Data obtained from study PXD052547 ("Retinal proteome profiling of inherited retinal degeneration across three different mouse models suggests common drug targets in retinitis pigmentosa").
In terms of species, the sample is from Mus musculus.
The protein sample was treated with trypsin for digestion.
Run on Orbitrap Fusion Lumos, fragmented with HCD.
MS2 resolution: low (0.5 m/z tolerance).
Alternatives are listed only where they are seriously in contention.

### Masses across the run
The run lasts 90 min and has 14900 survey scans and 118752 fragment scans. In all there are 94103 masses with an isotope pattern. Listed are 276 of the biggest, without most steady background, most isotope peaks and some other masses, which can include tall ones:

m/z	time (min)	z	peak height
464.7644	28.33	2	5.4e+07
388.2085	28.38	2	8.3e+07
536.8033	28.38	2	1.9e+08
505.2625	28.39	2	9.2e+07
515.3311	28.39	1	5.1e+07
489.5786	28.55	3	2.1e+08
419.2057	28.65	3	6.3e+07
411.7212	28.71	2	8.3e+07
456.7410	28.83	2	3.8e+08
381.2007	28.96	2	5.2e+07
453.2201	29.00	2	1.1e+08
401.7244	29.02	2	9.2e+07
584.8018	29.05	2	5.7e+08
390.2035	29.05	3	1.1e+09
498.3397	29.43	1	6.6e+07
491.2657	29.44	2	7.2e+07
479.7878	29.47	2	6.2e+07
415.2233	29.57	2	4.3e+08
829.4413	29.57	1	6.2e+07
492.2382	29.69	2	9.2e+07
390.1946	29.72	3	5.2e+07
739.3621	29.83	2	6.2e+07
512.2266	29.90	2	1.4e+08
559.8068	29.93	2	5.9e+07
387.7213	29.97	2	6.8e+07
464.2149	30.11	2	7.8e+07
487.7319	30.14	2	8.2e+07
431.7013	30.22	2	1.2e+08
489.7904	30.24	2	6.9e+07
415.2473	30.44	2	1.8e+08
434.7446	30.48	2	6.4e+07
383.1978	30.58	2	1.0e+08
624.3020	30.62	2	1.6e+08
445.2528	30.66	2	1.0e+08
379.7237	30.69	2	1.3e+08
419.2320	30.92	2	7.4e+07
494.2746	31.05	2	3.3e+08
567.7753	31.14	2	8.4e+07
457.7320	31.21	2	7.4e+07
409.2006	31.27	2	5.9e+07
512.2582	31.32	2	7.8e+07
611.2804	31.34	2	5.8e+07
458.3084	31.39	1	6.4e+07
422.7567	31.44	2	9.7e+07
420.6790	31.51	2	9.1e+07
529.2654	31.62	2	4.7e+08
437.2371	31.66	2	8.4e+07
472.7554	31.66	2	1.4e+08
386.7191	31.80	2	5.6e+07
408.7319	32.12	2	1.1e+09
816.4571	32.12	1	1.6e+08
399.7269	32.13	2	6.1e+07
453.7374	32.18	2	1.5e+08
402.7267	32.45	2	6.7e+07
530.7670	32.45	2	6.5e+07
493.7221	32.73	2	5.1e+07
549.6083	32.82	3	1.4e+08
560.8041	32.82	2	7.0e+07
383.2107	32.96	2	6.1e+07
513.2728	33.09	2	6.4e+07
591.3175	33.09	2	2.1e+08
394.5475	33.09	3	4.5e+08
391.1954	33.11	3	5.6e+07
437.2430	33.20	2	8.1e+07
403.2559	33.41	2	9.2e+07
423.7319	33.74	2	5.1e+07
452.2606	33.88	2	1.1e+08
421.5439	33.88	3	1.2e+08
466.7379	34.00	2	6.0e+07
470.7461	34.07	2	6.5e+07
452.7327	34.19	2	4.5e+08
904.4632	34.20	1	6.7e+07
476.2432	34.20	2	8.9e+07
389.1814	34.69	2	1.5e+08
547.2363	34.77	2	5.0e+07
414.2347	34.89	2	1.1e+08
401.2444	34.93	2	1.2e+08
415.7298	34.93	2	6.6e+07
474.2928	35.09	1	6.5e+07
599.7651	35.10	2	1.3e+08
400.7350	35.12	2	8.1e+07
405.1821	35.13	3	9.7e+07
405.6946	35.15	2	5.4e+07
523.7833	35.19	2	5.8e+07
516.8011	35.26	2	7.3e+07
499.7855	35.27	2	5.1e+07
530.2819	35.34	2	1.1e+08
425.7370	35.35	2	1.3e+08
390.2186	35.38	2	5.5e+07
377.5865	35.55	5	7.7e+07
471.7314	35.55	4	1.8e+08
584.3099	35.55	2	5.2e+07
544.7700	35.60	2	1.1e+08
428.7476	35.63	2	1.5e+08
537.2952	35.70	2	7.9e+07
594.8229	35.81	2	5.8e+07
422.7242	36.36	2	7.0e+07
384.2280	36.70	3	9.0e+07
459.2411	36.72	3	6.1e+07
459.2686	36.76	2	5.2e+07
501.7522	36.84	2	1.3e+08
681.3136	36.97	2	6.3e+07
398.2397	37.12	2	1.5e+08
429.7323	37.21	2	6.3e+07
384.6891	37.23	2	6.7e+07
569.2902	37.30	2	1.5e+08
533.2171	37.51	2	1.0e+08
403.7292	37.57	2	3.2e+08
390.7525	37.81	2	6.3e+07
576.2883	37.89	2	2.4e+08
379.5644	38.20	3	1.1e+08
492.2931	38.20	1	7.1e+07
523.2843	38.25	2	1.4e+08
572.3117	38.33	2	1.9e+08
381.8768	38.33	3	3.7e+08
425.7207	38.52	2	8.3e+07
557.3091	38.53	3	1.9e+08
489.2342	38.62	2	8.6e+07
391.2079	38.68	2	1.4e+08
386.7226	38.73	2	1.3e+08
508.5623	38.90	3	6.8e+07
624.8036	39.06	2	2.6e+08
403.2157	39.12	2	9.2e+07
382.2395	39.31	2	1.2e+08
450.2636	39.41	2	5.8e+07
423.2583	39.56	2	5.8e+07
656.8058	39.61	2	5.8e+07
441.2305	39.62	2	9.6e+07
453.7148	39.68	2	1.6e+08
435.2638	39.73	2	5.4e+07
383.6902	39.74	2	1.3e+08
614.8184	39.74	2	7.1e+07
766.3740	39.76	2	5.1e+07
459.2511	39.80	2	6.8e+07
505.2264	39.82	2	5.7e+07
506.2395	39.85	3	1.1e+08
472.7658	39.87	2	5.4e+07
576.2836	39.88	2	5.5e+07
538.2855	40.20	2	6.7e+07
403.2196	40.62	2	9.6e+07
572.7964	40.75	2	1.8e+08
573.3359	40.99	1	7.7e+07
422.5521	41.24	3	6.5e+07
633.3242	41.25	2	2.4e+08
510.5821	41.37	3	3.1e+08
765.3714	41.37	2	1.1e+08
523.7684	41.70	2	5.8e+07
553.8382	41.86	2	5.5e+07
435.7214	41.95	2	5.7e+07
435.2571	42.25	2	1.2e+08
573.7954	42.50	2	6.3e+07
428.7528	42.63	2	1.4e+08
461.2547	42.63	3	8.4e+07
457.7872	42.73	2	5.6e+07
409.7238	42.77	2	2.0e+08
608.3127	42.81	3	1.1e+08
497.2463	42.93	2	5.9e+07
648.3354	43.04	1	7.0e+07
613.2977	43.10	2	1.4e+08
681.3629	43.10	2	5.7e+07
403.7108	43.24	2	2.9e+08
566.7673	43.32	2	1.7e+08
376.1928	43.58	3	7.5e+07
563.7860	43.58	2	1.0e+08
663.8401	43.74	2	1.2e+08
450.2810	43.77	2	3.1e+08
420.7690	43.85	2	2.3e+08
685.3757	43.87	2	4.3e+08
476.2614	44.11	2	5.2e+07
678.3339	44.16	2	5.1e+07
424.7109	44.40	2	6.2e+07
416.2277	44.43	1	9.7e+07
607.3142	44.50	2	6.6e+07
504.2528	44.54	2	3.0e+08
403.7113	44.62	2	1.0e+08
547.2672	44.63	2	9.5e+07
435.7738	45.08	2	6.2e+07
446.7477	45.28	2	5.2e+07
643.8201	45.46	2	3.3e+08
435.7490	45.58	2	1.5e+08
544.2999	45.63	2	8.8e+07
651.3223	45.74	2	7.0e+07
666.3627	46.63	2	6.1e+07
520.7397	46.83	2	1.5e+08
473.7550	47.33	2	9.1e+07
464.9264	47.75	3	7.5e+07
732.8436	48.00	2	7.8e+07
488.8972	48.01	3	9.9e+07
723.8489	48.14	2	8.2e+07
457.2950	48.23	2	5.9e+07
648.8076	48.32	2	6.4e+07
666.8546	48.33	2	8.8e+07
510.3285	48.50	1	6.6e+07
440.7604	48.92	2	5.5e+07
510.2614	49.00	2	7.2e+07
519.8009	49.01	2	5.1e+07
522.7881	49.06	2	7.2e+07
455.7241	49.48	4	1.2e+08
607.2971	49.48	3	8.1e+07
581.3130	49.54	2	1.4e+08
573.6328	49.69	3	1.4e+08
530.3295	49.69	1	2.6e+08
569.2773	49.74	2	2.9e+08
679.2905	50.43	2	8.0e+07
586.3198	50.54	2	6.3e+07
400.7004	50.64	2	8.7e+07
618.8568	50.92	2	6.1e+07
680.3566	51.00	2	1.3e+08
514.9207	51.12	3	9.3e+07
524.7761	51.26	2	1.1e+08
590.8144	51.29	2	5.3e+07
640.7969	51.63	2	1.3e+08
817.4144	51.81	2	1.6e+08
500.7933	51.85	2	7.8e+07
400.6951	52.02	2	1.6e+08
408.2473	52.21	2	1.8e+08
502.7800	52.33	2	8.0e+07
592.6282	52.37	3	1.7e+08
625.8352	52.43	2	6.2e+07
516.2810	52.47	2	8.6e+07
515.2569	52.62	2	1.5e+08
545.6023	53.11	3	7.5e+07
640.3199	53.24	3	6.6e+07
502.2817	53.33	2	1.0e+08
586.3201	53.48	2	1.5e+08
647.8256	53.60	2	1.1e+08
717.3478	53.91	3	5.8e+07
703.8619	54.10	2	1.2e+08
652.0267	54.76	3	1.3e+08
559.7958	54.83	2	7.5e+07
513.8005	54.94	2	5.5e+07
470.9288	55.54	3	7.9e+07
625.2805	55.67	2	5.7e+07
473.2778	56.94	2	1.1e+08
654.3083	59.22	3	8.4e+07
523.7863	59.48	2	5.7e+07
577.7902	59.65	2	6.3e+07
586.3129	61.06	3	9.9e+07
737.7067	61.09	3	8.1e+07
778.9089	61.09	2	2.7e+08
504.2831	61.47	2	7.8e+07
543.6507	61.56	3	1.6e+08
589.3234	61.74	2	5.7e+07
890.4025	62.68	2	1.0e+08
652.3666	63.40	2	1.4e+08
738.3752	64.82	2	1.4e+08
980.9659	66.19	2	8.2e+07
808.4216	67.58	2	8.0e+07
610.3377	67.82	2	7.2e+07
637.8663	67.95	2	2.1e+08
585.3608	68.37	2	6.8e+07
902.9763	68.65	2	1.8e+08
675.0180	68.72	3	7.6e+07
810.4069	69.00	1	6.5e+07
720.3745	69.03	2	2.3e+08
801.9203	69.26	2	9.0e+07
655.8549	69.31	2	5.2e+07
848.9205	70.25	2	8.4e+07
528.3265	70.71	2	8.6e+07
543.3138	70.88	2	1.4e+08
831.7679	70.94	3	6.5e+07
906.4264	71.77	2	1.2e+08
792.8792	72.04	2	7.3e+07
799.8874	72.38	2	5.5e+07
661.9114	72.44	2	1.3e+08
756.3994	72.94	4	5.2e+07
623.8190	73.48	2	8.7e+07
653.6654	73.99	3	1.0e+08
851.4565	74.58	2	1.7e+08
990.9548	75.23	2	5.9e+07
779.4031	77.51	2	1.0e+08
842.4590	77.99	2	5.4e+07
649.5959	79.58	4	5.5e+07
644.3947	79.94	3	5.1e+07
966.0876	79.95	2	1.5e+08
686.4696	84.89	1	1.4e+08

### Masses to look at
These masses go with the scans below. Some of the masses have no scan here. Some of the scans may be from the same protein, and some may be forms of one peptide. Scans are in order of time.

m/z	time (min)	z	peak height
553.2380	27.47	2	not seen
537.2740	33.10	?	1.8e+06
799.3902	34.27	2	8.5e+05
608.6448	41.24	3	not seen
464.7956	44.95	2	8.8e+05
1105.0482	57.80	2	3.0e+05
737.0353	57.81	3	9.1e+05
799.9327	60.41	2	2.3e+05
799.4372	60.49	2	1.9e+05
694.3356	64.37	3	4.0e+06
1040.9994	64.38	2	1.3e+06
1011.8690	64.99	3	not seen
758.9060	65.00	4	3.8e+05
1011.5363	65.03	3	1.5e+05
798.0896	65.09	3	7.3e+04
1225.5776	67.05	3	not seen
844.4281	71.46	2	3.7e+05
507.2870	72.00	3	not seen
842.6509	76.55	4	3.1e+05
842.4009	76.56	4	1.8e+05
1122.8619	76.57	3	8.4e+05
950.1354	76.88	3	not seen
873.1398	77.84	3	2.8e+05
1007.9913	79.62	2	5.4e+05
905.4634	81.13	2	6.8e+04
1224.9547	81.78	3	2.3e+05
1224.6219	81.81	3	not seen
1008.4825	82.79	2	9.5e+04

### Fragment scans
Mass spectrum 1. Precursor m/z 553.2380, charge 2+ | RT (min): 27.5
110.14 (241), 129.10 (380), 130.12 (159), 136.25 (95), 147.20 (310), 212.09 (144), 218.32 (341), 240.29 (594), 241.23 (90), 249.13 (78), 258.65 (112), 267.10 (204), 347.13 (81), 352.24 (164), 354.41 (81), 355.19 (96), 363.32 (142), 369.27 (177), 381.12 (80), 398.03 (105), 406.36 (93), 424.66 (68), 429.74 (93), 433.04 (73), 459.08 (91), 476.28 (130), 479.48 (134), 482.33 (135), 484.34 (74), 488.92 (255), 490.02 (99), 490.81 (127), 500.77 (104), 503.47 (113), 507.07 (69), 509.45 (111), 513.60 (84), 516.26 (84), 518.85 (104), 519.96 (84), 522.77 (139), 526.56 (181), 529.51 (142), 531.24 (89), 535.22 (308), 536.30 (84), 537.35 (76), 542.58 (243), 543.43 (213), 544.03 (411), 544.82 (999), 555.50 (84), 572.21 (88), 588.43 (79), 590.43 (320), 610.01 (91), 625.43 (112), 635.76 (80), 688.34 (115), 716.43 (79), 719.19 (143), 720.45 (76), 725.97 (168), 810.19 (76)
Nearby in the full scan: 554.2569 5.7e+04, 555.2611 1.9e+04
Match: EQEENEEAK - 99%
Source protein: Gamma-synuclein (Sncg, Q9Z0F7)
Marked peaks:
- y1, 147.20
- y2, 218.32
- y3, 347.13
- y4, 476.28
- y5, 590.43
- y7++, 424.66
- y8++, 488.92
- b4, 516.26
- y1-H2O, 129.10
- b2-H2O, 240.29
- b3-H2O, 369.27
- prec-H2O++, 544.03

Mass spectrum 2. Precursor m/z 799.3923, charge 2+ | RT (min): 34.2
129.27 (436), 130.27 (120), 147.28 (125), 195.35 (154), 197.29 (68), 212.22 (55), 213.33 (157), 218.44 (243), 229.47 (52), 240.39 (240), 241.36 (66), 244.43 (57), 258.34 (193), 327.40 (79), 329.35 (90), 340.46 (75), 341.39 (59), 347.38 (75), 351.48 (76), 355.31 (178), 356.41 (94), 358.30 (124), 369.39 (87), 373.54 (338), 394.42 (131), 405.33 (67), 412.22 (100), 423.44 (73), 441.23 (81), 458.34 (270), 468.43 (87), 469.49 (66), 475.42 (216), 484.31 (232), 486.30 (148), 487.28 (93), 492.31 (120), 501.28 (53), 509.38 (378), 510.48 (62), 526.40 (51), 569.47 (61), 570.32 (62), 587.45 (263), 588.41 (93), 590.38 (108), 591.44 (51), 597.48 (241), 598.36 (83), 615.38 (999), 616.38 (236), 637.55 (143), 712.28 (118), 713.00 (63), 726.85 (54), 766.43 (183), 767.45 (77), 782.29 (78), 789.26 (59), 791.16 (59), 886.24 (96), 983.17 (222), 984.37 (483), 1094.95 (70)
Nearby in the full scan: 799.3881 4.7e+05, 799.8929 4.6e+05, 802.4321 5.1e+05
Match: KEDLEPPAQDQEAK - 99%
Source protein: Gamma-synuclein (Sncg, Q9Z0F7)
Marked peaks:
- y1, 147.28
- y2, 218.44
- y3, 347.38
- y4, 475.42
- y5, 590.38
- y9++, 492.31
- b2, 258.34
- b3, 373.54
- b4, 486.30
- b5, 615.38
- b6, 712.28
- y1-H2O, 129.27
- y3-H2O, 329.35
- b2-H2O, 240.39
- b3-H2O, 355.31
- b4-H2O, 468.43
- b5-H2O, 597.48
- a5, 587.45
- a4 or y4-NH3, 458.34
- y5 isotope, 591.44
- b5 isotope, 616.38

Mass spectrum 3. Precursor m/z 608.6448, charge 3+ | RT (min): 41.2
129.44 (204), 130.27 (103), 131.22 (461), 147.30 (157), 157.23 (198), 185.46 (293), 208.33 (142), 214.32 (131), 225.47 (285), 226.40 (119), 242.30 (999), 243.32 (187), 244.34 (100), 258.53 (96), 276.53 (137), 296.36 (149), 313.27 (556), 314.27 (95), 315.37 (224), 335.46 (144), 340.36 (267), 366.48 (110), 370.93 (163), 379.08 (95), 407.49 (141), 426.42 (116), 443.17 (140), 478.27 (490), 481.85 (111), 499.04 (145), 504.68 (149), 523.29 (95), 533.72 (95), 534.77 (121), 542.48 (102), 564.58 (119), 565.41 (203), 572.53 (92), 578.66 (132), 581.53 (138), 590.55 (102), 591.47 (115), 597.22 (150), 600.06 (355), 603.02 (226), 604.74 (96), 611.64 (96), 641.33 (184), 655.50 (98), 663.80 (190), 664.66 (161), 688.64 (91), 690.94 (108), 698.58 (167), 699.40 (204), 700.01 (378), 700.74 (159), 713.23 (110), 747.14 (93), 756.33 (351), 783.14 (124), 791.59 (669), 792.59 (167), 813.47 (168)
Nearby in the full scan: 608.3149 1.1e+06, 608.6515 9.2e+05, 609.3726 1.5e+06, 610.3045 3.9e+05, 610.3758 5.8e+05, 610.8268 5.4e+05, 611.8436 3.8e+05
Match: LQALAN(deam)EQAATAHEVEK - 40%; alternatively LQALANEQAATAHEVEK via the M+1 peak - 30%; alternatively LQALANEQ(deam)AATAHEVEK - 25%
Source protein: a variant or close relative of Kinectin (Ktn1, Q61595)
Marked peaks (best match):
- y1, 147.30
- y5, 641.33
- y7, 813.47
- y9++, 478.27
- y10++, 542.48
- y13++, 700.01
- y14++, 756.33
- b2, 242.30
- b3, 313.27
- b4 or b8-H2O++, 426.42
- prec-H2O+++, 603.02

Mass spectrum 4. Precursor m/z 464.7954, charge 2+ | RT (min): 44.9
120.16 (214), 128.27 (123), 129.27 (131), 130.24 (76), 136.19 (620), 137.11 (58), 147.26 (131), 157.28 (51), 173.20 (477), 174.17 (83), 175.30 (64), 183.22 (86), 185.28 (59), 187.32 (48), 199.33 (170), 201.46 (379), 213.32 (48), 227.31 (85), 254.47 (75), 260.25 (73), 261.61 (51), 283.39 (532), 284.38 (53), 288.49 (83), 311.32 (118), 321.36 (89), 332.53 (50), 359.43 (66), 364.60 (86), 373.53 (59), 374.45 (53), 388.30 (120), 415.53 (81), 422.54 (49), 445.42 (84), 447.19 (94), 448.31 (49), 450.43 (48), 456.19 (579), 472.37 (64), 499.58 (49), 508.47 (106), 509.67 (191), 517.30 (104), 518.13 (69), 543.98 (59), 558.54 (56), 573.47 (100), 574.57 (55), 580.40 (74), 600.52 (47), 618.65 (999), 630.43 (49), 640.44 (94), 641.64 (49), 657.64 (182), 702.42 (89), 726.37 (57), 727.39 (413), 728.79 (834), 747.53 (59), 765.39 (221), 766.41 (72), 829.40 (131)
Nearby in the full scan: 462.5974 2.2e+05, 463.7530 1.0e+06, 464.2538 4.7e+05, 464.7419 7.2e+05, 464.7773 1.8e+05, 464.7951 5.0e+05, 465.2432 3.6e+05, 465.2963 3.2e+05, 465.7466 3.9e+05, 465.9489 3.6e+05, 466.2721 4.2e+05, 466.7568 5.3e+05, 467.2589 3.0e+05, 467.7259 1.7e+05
Match: VTAGQVLLK - 99%
Source protein: ABC-type organic anion transporter ABCA8B (Abca8b, Q8K440)
Marked peaks:
- y1, 147.26
- y2, 260.25
- y3, 373.53
- y5, 600.52
- y6, 657.64
- y7, 728.79
- y8++, 415.53
- b2, 201.46
- y1-H2O, 129.27
- b2-H2O, 183.22
- b3-H2O, 254.47
- b4-H2O, 311.32
- a2, 173.20
- prec-H2O++, 456.19

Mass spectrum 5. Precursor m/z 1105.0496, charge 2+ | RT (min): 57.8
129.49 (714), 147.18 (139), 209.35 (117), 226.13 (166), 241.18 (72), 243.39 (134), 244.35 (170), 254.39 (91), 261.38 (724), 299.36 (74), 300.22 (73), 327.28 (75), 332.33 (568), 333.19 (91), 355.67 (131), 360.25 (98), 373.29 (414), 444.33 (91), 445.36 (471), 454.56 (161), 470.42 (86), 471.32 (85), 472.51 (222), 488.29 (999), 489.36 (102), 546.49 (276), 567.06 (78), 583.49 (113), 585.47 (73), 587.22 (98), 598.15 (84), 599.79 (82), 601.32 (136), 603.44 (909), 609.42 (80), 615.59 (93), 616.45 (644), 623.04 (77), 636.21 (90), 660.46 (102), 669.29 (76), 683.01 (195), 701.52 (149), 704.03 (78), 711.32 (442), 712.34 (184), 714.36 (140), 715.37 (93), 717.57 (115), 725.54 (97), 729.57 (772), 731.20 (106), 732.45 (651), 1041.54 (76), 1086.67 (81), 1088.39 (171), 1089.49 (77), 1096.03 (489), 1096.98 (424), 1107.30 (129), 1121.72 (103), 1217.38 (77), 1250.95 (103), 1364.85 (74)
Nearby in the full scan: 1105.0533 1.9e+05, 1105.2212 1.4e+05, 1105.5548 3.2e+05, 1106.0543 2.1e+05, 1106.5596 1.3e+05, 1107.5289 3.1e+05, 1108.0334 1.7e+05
Match: KEDDKLTEEEFIEGTLANK - 99%
Source protein: Recoverin (Rcvrn, P34057)
Marked peaks:
- y1, 147.18
- y2, 261.38
- y3, 332.33
- y4, 445.36
- y5, 546.49
- y6, 603.44
- y7, 732.45
- y10, 1121.72
- b3, 373.29
- b4, 488.29
- b5, 616.45
- b6, 729.57
- b10++, 609.42
- b11, 1364.85
- b11++, 683.01
- y6-H2O, 585.47
- b2-NH3, 241.18
- b4-H2O, 470.42
- a6, 701.52
- prec-H2O++, 1096.03
- b4 isotope, 489.36

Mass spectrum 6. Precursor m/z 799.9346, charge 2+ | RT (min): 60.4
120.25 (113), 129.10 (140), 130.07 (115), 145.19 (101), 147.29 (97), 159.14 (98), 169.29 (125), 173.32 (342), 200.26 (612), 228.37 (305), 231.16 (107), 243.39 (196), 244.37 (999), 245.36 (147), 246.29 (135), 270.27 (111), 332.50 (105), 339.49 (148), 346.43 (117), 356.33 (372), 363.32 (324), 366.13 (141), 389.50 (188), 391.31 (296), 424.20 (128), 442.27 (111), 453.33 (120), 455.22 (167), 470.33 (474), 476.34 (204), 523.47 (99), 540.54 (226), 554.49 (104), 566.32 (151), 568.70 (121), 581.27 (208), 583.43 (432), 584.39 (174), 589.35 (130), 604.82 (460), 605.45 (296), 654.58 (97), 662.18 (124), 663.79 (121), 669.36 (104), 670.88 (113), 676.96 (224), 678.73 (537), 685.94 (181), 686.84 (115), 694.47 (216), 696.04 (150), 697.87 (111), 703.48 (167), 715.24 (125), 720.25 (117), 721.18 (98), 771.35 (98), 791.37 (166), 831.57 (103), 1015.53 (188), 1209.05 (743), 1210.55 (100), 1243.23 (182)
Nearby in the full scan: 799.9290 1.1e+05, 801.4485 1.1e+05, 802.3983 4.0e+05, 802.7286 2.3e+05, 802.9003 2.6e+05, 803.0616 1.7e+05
Match: NIQNILAQNLSGGQK via the M+1 peak - 99%
Source protein: ABC-type organic anion transporter ABCA8B (Abca8b, Q8K440)
Marked peaks:
- y1, 147.29
- y5, 476.34
- y6, 589.35
- y7, 703.48
- y8, 831.57
- y10, 1015.53
- y13++, 685.94
- b2, 228.37
- b3, 356.33
- b4, 470.33
- b5, 583.43
- b4-NH3, 453.33
- b5-NH3, 566.32
- a2, 200.26
- a4, 442.27
- b5 isotope, 584.39

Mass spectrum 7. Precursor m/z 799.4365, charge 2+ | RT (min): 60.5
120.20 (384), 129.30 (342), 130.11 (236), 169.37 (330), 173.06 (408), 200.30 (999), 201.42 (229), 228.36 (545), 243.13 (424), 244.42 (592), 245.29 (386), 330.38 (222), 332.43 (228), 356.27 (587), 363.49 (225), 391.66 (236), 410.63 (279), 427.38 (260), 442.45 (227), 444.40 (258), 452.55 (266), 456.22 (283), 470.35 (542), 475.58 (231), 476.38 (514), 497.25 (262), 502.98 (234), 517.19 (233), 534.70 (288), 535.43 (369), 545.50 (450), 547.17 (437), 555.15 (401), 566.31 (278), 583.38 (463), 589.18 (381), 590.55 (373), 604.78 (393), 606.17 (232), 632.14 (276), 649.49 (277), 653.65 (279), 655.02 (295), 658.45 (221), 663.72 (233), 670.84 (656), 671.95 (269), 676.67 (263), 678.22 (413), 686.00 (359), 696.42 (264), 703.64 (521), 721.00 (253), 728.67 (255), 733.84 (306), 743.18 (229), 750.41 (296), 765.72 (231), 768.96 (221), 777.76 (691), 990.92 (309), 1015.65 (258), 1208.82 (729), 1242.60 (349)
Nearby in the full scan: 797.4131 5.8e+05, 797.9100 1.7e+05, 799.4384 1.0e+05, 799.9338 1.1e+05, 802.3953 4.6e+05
Match: NIQNILAQNLSGGQK - 99%
Source protein: ABC-type organic anion transporter ABCA8B (Abca8b, Q8K440)
Marked peaks:
- y3, 332.43
- y5, 476.38
- y6, 589.18
- y7, 703.64
- y10, 1015.65
- y12, 1242.60
- y13++, 686.00
- b2, 228.36
- b3, 356.27
- b4, 470.35
- b5, 583.38
- b6, 696.42
- b5-NH3, 566.31
- b7-NH3, 750.41
- a2, 200.30
- a4, 442.45

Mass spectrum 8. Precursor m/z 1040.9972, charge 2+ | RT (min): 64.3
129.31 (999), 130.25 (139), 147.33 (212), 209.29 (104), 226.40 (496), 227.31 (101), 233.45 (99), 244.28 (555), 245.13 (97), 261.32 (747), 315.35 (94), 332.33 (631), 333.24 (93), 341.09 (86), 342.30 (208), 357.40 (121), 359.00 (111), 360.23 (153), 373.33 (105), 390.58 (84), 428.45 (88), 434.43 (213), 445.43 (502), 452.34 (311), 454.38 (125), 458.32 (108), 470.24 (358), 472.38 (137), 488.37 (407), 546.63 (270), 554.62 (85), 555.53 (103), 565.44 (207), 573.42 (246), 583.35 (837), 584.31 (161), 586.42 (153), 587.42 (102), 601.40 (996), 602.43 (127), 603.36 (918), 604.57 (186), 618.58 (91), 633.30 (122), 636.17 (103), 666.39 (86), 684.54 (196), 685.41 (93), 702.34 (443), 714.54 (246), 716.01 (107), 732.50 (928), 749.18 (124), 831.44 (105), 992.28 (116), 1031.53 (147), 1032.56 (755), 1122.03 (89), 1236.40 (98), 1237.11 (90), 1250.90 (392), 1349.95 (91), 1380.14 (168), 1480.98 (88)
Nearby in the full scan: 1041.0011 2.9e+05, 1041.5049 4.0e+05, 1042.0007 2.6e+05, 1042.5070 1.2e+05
Against scan 5, the neutral mass is about 128.10 Da lighter. The peaks in common include scan 5's y1, y2, y3, y4, y6 and y7. Shifted by that mass: scan 5's b4 to 360.23 (b3 here), b5 to 488.37 (b4 here), b6 to 601.40 (b5 here).
Match: EDDKLTEEEFIEGTLANK - 99%
Source protein: Recoverin (Rcvrn, P34057)
Marked peaks:
- y1, 147.33
- y2, 261.32
- y3, 332.33
- y4, 445.43
- y6, 603.36
- y7, 732.50
- y11, 1250.90
- y13, 1480.98
- b3, 360.23
- b4, 488.37
- b5, 601.40
- b6, 702.34
- b7, 831.44
- y1-H2O, 129.31
- y2-NH3, 244.28
- y3-NH3, 315.35
- y4-NH3, 428.45
- y6-NH3, 586.42
- y7-H2O, 714.54
- b3-H2O, 342.30
- b4-H2O, 470.24
- b5-H2O, 583.35
- b6-H2O, 684.54
- a5, 573.42
- b5 isotope, 602.43

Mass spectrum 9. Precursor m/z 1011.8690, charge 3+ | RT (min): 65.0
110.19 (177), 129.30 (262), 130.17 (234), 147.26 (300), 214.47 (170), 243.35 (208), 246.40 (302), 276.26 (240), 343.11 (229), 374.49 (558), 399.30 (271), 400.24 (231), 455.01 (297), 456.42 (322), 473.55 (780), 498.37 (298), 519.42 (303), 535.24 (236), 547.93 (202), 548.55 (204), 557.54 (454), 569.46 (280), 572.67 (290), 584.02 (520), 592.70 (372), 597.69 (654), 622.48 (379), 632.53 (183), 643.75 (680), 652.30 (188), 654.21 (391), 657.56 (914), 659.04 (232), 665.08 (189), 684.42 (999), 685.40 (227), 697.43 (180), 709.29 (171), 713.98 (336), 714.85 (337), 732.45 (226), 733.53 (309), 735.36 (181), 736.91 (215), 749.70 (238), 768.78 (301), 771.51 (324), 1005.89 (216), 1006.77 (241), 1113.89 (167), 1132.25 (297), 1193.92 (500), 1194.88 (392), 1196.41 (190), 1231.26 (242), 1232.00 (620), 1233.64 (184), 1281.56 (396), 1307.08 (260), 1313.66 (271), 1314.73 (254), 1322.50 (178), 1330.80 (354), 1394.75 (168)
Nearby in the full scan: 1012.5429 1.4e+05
Match: RLEVADGGLDSAELATQ(deam)LGVEHQAVVGAVK - 75%; alternatively RLEVADGGLDSAELATQLGVEHQAVVGAVK via the M+1 peak - 10%; alternatively none of these - 15%
Deamidation and a 13C precursor both add about 1 Da.
Source protein: Phenylalanine--tRNA ligase alpha subunit (Farsa, Q8C0C7)
Marked peaks (best match):
- y1, 147.26
- y2, 246.40
- y4, 374.49
- y5, 473.55
- y6, 572.67
- y7, 643.75
- y8, 771.51
- y9++, 455.01
- y10++, 519.42
- y12, 1193.92
- y12++, 597.69
- y13, 1307.08
- y13++, 654.21
- b3, 399.30
- b4, 498.37
- b5, 569.46
- b6, 684.42
- b6++, 343.11
- b9++, 456.42
- b11, 1113.89
- b11++, 557.54
- b13, 1313.66
- b13++, 657.56
- b14++, 713.98
- b15++, 749.70
- b22++, 1132.25
- b23++, 1196.41
- b24++, 1232.00
- b25++, 1281.56
- b26++, 1330.80
- b28++, 1394.75
- a1 or y1-H2O, 129.30
- immonium H, 110.19
- b6 isotope, 685.40
- y12 isotope, 1194.88
- b13 isotope, 1314.73

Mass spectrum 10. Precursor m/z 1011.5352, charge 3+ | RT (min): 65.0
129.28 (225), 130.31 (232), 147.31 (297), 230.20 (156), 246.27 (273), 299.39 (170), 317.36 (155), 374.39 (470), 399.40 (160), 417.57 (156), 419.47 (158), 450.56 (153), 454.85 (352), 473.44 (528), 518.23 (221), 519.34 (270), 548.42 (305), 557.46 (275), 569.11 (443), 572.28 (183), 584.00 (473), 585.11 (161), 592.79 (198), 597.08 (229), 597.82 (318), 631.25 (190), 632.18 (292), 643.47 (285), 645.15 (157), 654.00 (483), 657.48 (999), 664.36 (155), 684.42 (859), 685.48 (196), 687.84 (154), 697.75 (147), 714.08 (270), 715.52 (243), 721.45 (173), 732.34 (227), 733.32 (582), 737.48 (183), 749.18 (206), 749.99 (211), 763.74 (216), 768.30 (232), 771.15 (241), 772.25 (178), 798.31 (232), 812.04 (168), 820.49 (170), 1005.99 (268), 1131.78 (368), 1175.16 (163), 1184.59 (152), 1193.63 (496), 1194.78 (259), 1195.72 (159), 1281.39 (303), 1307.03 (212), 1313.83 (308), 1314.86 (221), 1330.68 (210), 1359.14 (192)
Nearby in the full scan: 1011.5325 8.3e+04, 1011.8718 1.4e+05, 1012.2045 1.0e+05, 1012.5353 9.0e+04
Match: RLEVADGGLDSAELATQLGVEHQAVVGAVK - 99%
Source protein: Phenylalanine--tRNA ligase alpha subunit (Farsa, Q8C0C7)
Marked peaks:
- y1, 147.31
- y2, 246.27
- y3, 317.36
- y4, 374.39
- y5, 473.44
- y6, 572.28
- y7, 643.47
- y9++, 454.85
- y10++, 519.34
- y11++, 569.11
- y12, 1193.63
- y13, 1307.03
- y13++, 654.00
- y24++, 1175.16
- b3, 399.40
- b6, 684.42
- b8, 798.31
- b11++, 557.46
- b12, 1184.59
- b12++, 592.79
- b13, 1313.83
- b13++, 657.48
- b14++, 714.08
- b22++, 1131.78
- b26++, 1330.68
- b27++, 1359.14
- y3-H2O, 299.39
- a1 or y1-H2O, 129.28
- prec-H2O+++, 1005.99
- b6 isotope, 685.48
- y12 isotope, 1194.78
- b13 isotope, 1314.86

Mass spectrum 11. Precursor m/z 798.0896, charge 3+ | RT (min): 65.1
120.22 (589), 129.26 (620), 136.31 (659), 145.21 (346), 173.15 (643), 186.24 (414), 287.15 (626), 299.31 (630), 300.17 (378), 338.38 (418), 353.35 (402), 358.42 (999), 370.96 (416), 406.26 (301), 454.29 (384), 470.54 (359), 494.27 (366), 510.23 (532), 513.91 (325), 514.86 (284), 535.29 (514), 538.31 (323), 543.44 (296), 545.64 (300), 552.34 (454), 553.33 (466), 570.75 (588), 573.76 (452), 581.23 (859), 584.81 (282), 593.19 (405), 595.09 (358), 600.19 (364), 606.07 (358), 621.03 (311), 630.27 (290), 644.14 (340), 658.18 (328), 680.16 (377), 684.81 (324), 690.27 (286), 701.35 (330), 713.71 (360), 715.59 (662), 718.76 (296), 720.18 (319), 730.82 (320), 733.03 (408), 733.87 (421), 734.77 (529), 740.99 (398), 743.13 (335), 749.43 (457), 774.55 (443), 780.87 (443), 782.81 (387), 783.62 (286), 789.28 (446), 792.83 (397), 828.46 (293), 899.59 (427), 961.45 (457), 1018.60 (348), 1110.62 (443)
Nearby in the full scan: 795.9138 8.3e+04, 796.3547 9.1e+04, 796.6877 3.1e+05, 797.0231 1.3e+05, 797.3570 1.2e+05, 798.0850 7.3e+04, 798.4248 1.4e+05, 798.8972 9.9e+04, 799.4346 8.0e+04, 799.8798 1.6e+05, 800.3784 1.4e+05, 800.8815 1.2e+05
Match: TANALVSTSFDEKPVIIASC(cam)LR - 99%
Source protein: ABC-type organic anion transporter ABCA8B (Abca8b, Q8K440)
Marked peaks:
- y4, 535.29
- y13++, 774.55
- y17++, 961.45
- y20++, 1110.62
- b2, 173.15
- b3, 287.15
- b15++, 780.87
- a2, 145.21
- b9-NH3 or b16-H2O++, 828.46
- immonium F, 120.22

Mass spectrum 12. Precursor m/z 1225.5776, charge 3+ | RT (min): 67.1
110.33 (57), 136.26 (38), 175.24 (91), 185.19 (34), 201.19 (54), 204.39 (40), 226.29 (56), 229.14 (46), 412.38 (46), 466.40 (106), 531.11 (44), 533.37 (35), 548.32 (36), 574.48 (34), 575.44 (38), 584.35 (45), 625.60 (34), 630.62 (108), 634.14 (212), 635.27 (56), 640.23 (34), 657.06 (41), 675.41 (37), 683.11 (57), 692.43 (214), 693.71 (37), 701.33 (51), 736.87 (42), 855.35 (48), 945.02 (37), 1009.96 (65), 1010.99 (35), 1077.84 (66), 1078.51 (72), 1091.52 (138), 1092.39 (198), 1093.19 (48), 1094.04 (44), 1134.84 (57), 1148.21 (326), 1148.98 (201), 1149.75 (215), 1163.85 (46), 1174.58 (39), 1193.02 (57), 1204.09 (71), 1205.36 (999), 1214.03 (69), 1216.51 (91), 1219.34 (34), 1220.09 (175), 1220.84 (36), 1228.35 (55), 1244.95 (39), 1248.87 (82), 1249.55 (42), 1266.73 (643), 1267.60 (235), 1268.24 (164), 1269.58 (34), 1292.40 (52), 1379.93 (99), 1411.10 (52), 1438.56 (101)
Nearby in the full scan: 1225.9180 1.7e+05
Match: VEGGTWAVYERPNFSGHMYILPQGEYPEYQR via the M+1 peak - 50%; alternatively VEGGTWAVYERPN(deam)FSGHMYILPQGEYPEYQR - 15%; alternatively VEGGTWAVYERPNFSGHMYILPQ(deam)GEYPEYQR - 10%; alternatively none of these - 25%
Source protein: Gamma-crystallin S (Crygs, O35486), if the peptide is right
Marked peaks (best match):
- y1, 175.24
- y3, 466.40
- y5, 692.43
- y10, 1266.73
- y10++, 634.14
- y11, 1379.93
- y20++, 1214.03
- b2, 229.14
- b6, 630.62
- b7, 701.33
- b11, 1248.87
- b19++, 1091.52
- b20++, 1148.21
- y5-NH3, 675.41
- a2, 201.19
- immonium H, 110.33
- immonium Y, 136.26
- y10 isotope, 1267.60

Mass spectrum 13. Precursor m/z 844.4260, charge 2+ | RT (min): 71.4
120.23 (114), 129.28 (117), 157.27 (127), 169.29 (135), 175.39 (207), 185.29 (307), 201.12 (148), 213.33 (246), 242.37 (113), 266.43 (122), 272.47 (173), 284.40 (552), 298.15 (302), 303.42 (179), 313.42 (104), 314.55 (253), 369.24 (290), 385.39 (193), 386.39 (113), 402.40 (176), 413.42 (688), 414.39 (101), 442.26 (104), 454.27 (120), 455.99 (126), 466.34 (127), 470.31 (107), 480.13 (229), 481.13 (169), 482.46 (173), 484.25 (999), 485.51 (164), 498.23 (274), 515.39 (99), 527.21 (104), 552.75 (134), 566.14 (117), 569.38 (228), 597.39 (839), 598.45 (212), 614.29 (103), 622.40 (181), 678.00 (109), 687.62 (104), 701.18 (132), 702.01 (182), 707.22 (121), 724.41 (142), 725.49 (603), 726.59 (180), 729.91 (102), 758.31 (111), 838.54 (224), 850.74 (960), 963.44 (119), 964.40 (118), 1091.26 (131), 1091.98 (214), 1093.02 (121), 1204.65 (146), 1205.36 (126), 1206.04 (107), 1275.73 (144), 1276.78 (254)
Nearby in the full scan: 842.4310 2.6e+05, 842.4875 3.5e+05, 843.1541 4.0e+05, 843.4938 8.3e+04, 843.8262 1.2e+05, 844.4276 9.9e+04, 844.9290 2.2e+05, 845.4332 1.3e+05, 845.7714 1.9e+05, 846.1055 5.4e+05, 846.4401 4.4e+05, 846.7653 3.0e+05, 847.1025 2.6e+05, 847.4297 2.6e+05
Match: DPAEALQLPMGYVQR - 99%
Source protein: Phenylalanine--tRNA ligase alpha subunit (Farsa, Q8C0C7)
Marked peaks:
- y1, 175.39
- y2, 303.42
- y3, 402.40
- y5, 622.40
- y7, 850.74
- y8++, 482.46
- y9, 1091.98
- y11, 1275.73
- b2, 213.33
- b3, 284.40
- b4, 413.42
- b5, 484.25
- b6, 597.39
- b7, 725.49
- b8, 838.54
- y1-H2O, 157.27
- b3-H2O, 266.43
- b5-H2O, 466.34
- a2, 185.29
- a6, 569.38
- a4 or y3-NH3, 385.39
- b4 isotope, 414.39
- b6 isotope, 598.45
- b7 isotope, 726.59
- y9 isotope, 1093.02

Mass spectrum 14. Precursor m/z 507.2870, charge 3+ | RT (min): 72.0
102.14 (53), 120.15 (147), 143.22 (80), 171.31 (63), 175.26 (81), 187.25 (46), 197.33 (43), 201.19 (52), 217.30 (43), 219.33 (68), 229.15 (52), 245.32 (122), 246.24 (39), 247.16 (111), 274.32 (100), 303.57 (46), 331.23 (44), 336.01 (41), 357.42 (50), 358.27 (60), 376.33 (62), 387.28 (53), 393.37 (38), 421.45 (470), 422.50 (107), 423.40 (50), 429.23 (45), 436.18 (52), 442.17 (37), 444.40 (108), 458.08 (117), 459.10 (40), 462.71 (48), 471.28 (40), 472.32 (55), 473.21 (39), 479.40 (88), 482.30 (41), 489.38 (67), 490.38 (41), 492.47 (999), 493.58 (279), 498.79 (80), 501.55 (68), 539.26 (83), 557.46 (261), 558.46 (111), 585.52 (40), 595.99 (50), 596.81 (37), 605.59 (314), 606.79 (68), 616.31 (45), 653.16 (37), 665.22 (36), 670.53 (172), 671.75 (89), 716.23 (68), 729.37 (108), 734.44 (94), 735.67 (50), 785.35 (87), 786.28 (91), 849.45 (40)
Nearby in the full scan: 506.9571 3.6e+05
Match: KVESLLDELAFVR via the M+1 peak - 80%; alternatively none of these - 20%
Source protein: Alpha-internexin (Ina, P46660), if the peptide is right
Marked peaks:
- y1, 175.26
- y2, 274.32
- y3, 421.45
- y4, 492.47
- y5, 605.59
- y6, 734.44
- b3, 357.42
- b4, 444.40
- b5, 557.46
- b6, 670.53
- b6++, 336.01
- b7++, 393.37
- b8++, 458.08
- immonium F, 120.15
- y3 isotope, 422.50
- y4 isotope, 493.58
- b5 isotope, 558.46

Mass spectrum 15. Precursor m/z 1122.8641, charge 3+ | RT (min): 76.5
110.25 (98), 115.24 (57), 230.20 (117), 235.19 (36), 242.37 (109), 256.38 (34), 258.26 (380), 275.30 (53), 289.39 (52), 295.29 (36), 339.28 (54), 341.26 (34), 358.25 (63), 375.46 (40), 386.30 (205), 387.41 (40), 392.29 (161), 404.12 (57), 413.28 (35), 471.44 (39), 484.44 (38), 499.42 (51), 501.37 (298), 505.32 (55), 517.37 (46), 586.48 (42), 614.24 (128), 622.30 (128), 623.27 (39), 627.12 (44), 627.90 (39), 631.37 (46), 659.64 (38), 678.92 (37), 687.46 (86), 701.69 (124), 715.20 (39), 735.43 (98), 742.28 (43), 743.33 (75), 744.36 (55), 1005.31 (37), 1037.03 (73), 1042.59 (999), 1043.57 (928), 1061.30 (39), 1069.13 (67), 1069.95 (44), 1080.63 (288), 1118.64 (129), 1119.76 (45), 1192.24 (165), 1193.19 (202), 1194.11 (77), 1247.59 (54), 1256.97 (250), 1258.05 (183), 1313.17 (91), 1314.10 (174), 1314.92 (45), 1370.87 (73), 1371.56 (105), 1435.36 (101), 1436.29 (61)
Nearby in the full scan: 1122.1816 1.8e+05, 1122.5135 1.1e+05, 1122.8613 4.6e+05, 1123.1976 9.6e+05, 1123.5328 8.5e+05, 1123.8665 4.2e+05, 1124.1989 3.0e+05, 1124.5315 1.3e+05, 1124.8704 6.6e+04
Match: AGLPC(cam)QDLEFVQFHPTGIYGAGC(cam)LITEGC(cam)R - 99%
Source protein: Succinate dehydrogenase [ubiquinone] flavoprotein subunit, mitochondrial (Sdha, Q8K2B3)
Marked peaks:
- y3, 392.29
- y5, 622.30
- y6, 735.43
- y12++, 678.92
- y18++, 1005.31
- y19++, 1069.13
- y21++, 1192.24
- y22++, 1256.97
- y23++, 1313.17
- y24++, 1370.87
- y27+++, 1042.59
- y28+++, 1080.63
- b3, 242.37
- b4, 339.28
- b5, 499.42
- b7, 742.28
- y20++ or y10-H2O, 1118.64
- immonium H, 110.25
- y5 isotope, 623.27

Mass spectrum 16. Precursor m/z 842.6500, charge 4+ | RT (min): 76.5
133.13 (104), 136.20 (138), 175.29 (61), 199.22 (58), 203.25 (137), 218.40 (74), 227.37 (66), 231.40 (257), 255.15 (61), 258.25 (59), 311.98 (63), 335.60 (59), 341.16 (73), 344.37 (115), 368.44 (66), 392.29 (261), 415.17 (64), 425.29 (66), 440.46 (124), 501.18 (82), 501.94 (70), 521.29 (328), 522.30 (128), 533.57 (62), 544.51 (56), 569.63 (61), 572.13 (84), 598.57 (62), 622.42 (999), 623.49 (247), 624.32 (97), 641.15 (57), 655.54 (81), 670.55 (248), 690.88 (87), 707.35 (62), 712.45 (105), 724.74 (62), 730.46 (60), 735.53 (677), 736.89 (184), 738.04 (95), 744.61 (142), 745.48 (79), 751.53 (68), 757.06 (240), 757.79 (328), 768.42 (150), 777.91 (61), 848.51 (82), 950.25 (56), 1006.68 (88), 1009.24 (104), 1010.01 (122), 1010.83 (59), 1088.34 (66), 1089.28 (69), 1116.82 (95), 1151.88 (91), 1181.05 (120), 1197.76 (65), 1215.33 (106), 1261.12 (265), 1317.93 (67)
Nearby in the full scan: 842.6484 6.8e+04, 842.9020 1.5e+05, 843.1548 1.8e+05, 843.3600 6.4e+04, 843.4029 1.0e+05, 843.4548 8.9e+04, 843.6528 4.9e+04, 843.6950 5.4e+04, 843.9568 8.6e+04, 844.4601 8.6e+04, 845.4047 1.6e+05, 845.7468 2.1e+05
Match: AGLPC(cam)QDLEFVQFHPTGIYGAGC(cam)LITEGC(cam)R via the M+1 peak - 85%; alternatively none of these - 15%
Source protein: Succinate dehydrogenase [ubiquinone] flavoprotein subunit, mitochondrial (Sdha, Q8K2B3)
Marked peaks:
- y1, 175.29
- y3, 392.29
- y4, 521.29
- y5, 622.42
- y5++, 311.98
- y6, 735.53
- y6++, 368.44
- y7, 848.51
- y9++, 533.57
- y18+++, 670.55
- b21++, 1151.88
- immonium Y, 136.20
- y4 isotope, 522.30
- y5 isotope, 623.49

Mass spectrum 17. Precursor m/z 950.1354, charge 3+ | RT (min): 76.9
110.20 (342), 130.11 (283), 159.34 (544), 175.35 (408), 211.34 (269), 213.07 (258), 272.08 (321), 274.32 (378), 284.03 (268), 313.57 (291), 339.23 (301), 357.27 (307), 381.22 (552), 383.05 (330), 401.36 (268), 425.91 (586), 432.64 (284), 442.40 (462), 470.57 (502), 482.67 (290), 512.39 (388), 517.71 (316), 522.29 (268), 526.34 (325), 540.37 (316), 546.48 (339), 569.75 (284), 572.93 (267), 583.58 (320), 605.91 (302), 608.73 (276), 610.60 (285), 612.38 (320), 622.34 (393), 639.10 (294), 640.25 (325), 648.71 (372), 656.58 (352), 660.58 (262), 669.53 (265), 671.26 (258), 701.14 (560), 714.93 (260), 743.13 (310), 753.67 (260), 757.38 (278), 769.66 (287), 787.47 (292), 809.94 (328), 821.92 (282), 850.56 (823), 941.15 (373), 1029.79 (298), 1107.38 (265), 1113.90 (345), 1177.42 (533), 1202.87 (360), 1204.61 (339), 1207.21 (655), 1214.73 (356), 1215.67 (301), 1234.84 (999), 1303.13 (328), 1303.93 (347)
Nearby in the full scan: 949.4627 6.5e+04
Match: DQHDTFFLRDPAEALQ(deam)LPMGYVQR - 20%; alternatively DQHDTFFLRDPAEALQLPMGYVQR via the M+1 peak - 15%; alternatively none of these - 65%
Source protein: Phenylalanine--tRNA ligase alpha subunit (Farsa, Q8C0C7), if the peptide is right
Marked peaks (best match):
- y1, 175.35
- y5, 622.34
- y6, 753.67
- y7, 850.56
- y11++, 639.10
- y20++, 1177.42
- y21++, 1234.84
- y22++, 1303.13
- b3, 381.22
- immonium H, 110.20

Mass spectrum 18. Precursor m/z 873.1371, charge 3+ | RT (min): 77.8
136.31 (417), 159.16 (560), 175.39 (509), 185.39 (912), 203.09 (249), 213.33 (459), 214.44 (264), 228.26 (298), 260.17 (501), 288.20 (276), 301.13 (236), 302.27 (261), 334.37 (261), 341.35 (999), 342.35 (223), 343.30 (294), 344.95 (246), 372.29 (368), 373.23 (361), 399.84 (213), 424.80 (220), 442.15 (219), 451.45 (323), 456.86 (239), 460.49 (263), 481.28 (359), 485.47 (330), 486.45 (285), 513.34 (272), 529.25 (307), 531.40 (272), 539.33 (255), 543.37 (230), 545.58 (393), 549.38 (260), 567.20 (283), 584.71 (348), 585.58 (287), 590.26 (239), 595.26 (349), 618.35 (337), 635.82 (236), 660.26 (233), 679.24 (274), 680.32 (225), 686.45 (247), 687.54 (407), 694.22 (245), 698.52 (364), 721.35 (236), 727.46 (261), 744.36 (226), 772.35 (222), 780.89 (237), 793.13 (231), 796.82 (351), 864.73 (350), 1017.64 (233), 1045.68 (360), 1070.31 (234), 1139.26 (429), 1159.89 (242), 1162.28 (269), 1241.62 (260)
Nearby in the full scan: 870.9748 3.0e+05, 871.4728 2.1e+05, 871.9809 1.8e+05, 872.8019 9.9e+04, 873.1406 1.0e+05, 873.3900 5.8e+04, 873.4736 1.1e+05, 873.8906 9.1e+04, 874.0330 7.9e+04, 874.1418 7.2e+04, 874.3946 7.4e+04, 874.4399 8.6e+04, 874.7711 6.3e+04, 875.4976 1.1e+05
Match: LVQWGPGLVALQEAEIPEHFGAVR via the M+1 peak - 80%; alternatively LVQWGPGLVALQ(deam)EAEIPEHFGAVR - 5%; alternatively none of these - 15%
Deamidation and a 13C precursor both add about 1 Da.
Source protein: Echinoderm microtubule-associated protein-like 3 (Eml3, Q8VC03)
Marked peaks (best match):
- y1, 175.39
- y5, 549.38
- y6, 686.45
- y8++, 456.86
- y20++, 1045.68
- b2, 213.33
- b3, 341.35
- b5, 584.71
- b15++, 796.82
- y5-H2O, 531.40
- b13-H2O++, 687.54
- a2, 185.39
- immonium W, 159.16

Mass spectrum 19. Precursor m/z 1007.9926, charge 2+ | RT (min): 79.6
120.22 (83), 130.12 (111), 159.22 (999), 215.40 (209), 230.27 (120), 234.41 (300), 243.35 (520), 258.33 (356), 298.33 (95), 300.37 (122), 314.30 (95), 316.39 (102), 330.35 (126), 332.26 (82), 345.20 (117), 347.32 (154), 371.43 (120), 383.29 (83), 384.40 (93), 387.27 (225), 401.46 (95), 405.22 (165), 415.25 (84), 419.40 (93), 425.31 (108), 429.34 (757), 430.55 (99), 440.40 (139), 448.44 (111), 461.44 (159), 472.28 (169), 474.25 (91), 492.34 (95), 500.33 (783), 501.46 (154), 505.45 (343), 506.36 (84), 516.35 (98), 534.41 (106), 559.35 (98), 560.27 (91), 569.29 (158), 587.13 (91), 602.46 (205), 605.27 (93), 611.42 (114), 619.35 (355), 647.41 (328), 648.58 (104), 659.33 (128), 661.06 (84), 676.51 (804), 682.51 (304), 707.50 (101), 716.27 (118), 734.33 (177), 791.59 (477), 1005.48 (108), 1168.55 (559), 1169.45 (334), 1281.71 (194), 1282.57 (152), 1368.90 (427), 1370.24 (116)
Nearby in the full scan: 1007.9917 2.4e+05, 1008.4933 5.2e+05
Match: LEWAFSLYDVDGNGTISK - 99%
Source protein: Recoverin (Rcvrn, P34057)
Marked peaks:
- y2, 234.41
- y3, 347.32
- y4, 448.44
- y5, 505.45
- y6, 619.35
- y7, 676.51
- y8, 791.59
- y10, 1005.48
- y11, 1168.55
- y12, 1281.71
- y13, 1368.90
- b2, 243.35
- b3, 429.34
- b4, 500.33
- b5, 647.41
- b6, 734.33
- y1-NH3, 130.12
- y3-NH3, 330.35
- y6-NH3, 602.46
- b6-H2O, 716.27
- a2, 215.40
- a3, 401.46
- a4, 472.28
- immonium F, 120.22
- immonium W, 159.22
- b4 isotope, 501.46
- y5 isotope, 506.36
- b5 isotope, 648.58
- y11 isotope, 1169.45
- y12 isotope, 1282.57

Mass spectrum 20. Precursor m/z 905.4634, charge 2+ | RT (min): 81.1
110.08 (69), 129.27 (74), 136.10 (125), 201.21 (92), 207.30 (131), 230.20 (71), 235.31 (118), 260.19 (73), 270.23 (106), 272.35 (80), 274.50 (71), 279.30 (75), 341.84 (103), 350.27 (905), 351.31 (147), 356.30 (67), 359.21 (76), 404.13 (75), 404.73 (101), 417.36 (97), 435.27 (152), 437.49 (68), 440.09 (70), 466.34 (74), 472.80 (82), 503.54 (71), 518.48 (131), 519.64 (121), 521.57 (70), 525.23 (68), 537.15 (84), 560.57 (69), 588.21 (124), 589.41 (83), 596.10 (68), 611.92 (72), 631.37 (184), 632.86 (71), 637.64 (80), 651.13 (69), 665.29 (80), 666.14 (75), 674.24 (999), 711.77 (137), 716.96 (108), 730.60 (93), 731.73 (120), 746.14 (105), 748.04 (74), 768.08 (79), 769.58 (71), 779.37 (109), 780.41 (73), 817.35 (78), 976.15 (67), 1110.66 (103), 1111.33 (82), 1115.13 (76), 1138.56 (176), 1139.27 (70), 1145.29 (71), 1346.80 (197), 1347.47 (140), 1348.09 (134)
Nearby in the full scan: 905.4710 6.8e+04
Match: AYDLPGDFLTQALTQR via the M+1 peak - 90%
Source protein: E3 UFM1-protein ligase 1 (Ufl1, Q8CCJ3)
Marked peaks:
- y3, 404.13
- y7, 817.35
- y12, 1346.80
- y12++, 674.24
- y13++, 730.60
- b2, 235.31
- b3, 350.27
- b5, 560.57
- a2, 207.30
- a4, 435.27
- y5 or y10-H2O++, 588.21
- immonium Y, 136.10
- b3 isotope, 351.31

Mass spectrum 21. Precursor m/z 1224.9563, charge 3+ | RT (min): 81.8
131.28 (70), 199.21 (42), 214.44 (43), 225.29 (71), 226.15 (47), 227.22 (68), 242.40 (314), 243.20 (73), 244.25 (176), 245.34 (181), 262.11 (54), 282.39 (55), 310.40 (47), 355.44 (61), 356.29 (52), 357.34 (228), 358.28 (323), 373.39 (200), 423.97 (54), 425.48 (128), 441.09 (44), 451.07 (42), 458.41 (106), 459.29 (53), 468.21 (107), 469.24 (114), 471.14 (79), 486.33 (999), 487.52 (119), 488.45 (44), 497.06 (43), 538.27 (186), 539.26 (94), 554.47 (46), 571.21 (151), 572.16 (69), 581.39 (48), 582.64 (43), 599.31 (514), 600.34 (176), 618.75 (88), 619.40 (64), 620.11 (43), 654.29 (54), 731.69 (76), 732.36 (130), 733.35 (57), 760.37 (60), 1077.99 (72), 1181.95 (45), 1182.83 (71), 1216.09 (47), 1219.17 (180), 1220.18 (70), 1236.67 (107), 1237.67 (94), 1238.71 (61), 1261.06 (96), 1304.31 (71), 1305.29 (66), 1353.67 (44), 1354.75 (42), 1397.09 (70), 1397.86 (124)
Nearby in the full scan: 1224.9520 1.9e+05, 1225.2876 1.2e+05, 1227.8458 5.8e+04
Match: IQDEIPALSVSRPQ(deam)TGLSFLGPEPEDLEDLYSR - 20%; alternatively IQDEIPALSVSRPQTGLSFLGPEPEDLEDLYSR via the M+1 peak - 15%; alternatively none of these - 65%
Source protein: 26S proteasome regulatory subunit 6B (Psmc4, P54775), if the peptide is right
Marked peaks (best match):
- y2, 262.11
- y3, 425.48
- y4, 538.27
- y10, 1236.67
- y10++, 618.75
- y21++, 1182.83
- y22++, 1261.06
- y23++, 1304.31
- y24++, 1353.67
- b2, 242.40
- b3, 357.34
- b4, 486.33
- b5, 599.31
- y2-H2O, 244.25
- y2-NH3, 245.34
- b2-NH3, 225.29
- b4-H2O, 468.21
- b4-NH3, 469.24
- b5-H2O, 581.39
- a4, 458.41
- b4 isotope, 487.52
- b5 isotope, 600.34
- y10 isotope, 1237.67

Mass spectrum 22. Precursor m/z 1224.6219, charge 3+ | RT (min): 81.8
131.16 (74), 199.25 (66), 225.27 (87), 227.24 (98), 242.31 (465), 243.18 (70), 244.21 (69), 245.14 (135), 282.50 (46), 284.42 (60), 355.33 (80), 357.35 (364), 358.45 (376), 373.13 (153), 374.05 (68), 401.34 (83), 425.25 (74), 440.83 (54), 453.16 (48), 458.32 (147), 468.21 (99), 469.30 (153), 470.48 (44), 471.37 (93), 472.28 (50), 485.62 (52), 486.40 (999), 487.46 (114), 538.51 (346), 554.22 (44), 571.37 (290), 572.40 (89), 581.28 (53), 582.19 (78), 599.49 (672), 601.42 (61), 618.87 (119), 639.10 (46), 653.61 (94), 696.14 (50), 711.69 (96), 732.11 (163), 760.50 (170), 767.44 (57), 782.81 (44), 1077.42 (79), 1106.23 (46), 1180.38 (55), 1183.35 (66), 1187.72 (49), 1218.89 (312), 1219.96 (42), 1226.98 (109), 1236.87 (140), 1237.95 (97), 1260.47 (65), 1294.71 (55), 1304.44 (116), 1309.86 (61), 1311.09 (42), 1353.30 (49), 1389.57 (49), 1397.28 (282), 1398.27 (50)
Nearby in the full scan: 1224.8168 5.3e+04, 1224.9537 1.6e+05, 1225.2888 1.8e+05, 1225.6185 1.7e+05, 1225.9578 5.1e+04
Match: IQDEIPALSVSRPQTGLSFLGPEPEDLEDLYSR - 99%
Source protein: 26S proteasome regulatory subunit 6B (Psmc4, P54775)
Marked peaks:
- y3, 425.25
- y4, 538.51
- y5, 653.61
- y10, 1236.87
- y10++, 618.87
- y12++, 732.11
- y13++, 760.50
- y22++, 1260.47
- y24++, 1353.30
- b2, 242.31
- b3, 357.35
- b4, 486.40
- b5, 599.49
- b7, 767.44
- b12, 1309.86
- b20++, 1077.42
- b26++, 1389.57
- b2-NH3, 225.27
- b4-NH3, 469.30
- a4, 458.32
- b4-NH3 isotope, 470.48
- b4 isotope, 487.46
- y10 isotope, 1237.95

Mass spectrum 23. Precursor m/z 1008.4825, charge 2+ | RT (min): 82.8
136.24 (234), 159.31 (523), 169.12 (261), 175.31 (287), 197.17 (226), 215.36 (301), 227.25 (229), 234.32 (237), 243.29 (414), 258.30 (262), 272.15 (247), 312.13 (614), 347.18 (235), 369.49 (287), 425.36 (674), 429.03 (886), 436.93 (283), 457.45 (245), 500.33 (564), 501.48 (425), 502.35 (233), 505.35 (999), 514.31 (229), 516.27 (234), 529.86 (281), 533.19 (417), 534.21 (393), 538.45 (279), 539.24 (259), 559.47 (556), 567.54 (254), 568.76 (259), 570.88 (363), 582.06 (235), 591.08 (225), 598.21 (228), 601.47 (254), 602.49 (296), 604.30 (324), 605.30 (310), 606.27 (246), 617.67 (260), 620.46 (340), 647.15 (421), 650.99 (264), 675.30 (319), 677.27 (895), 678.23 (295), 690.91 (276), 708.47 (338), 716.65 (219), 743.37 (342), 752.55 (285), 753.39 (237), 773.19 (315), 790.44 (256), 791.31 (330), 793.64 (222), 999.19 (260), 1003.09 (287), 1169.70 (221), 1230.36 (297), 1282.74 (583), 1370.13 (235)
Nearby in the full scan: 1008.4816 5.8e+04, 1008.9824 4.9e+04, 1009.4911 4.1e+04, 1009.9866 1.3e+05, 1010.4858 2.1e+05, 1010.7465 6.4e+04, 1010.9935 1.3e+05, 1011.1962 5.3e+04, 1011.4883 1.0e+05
Compared with scan 19, this peptide measures about 0.98 Da heavier. Recurring here: that scan's b2, b3, b4, b5, y2, y3 and y5.
Match: LEWAFSLYDVDGN(deam)GTISK - 98%
Source protein: Recoverin (Rcvrn, P34057)
Marked peaks:
- y2, 234.32
- y3, 347.18
- y5, 505.35
- y6, 620.46
- y7, 677.27
- y11, 1169.70
- y12, 1282.74
- b2, 243.29
- b3, 429.03
- b4, 500.33
- b5, 647.15
- a2, 215.36
- immonium Y, 136.24
- immonium W, 159.31
- y7 isotope, 678.23

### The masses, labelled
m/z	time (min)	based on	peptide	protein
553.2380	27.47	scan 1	EQEENEEAK	Sncg
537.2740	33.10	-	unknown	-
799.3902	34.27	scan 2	KEDLEPPAQDQEAK	Sncg
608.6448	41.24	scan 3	LQALAN(deam)EQAATAHEVEK (modification uncertain)	a variant or close relative of Ktn1
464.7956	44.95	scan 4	VTAGQVLLK	Abca8b
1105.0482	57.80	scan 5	KEDDKLTEEEFIEGTLANK	Rcvrn
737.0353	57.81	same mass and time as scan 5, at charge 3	KEDDKLTEEEFIEGTLANK	Rcvrn
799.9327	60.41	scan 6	NIQNILAQNLSGGQK via the M+1 peak	Abca8b
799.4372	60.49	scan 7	NIQNILAQNLSGGQK	Abca8b
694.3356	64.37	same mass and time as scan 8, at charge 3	EDDKLTEEEFIEGTLANK	Rcvrn
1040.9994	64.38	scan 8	EDDKLTEEEFIEGTLANK	Rcvrn
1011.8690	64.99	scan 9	RLEVADGGLDSAELATQ(deam)LGVEHQAVVGAVK (uncertain)	Farsa
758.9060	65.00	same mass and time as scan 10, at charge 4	RLEVADGGLDSAELATQLGVEHQAVVGAVK	Farsa
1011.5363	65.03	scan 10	RLEVADGGLDSAELATQLGVEHQAVVGAVK	Farsa
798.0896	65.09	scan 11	TANALVSTSFDEKPVIIASC(cam)LR	Abca8b
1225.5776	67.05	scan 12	VEGGTWAVYERPNFSGHMYILPQGEYPEYQR via the M+1 peak (uncertain)	Crygs, if the peptide is right
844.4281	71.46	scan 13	DPAEALQLPMGYVQR	Farsa
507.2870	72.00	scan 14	KVESLLDELAFVR via the M+1 peak (uncertain)	Ina, if the peptide is right
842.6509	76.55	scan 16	AGLPC(cam)QDLEFVQFHPTGIYGAGC(cam)LITEGC(cam)R via the M+1 peak	Sdha
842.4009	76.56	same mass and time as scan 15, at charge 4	AGLPC(cam)QDLEFVQFHPTGIYGAGC(cam)LITEGC(cam)R	Sdha
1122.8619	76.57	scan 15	AGLPC(cam)QDLEFVQFHPTGIYGAGC(cam)LITEGC(cam)R	Sdha
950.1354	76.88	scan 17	DQHDTFFLRDPAEALQ(deam)LPMGYVQR (only a guess)	Farsa, if the peptide is right
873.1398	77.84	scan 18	LVQWGPGLVALQEAEIPEHFGAVR via the M+1 peak (uncertain)	Eml3
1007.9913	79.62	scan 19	LEWAFSLYDVDGNGTISK	Rcvrn
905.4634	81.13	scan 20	AYDLPGDFLTQALTQR via the M+1 peak	Ufl1
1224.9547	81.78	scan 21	IQDEIPALSVSRPQ(deam)TGLSFLGPEPEDLEDLYSR (only a guess)	Psmc4, if the peptide is right
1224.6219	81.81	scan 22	IQDEIPALSVSRPQTGLSFLGPEPEDLEDLYSR	Psmc4
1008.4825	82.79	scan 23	LEWAFSLYDVDGN(deam)GTISK	Rcvrn

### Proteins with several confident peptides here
- Scans 1 and 2: 2 peptides of Gamma-synuclein (Sncg, Q9Z0F7). These scans cover residues 97-119 of its 123 residues.
- Scans 4, 6, 7 and 11: 3 peptides of ABC-type organic anion transporter ABCA8B (Abca8b, Q8K440). These scans cover residues 607-621, 1263-1284 and 1340-1348 of its 1620 residues.
- Scans 5, 8, 19 and 23: 3 peptides of Recoverin (Rcvrn, P34057). These scans cover residues 102-119 and 162-180 of its 202 residues.
- Scans 9, 10 and 13: 2 peptides of Phenylalanine--tRNA ligase alpha subunit (Farsa, Q8C0C7). These scans cover residues 13-42 and 281-295 of its 508 residues. Scan 17 may belong here too.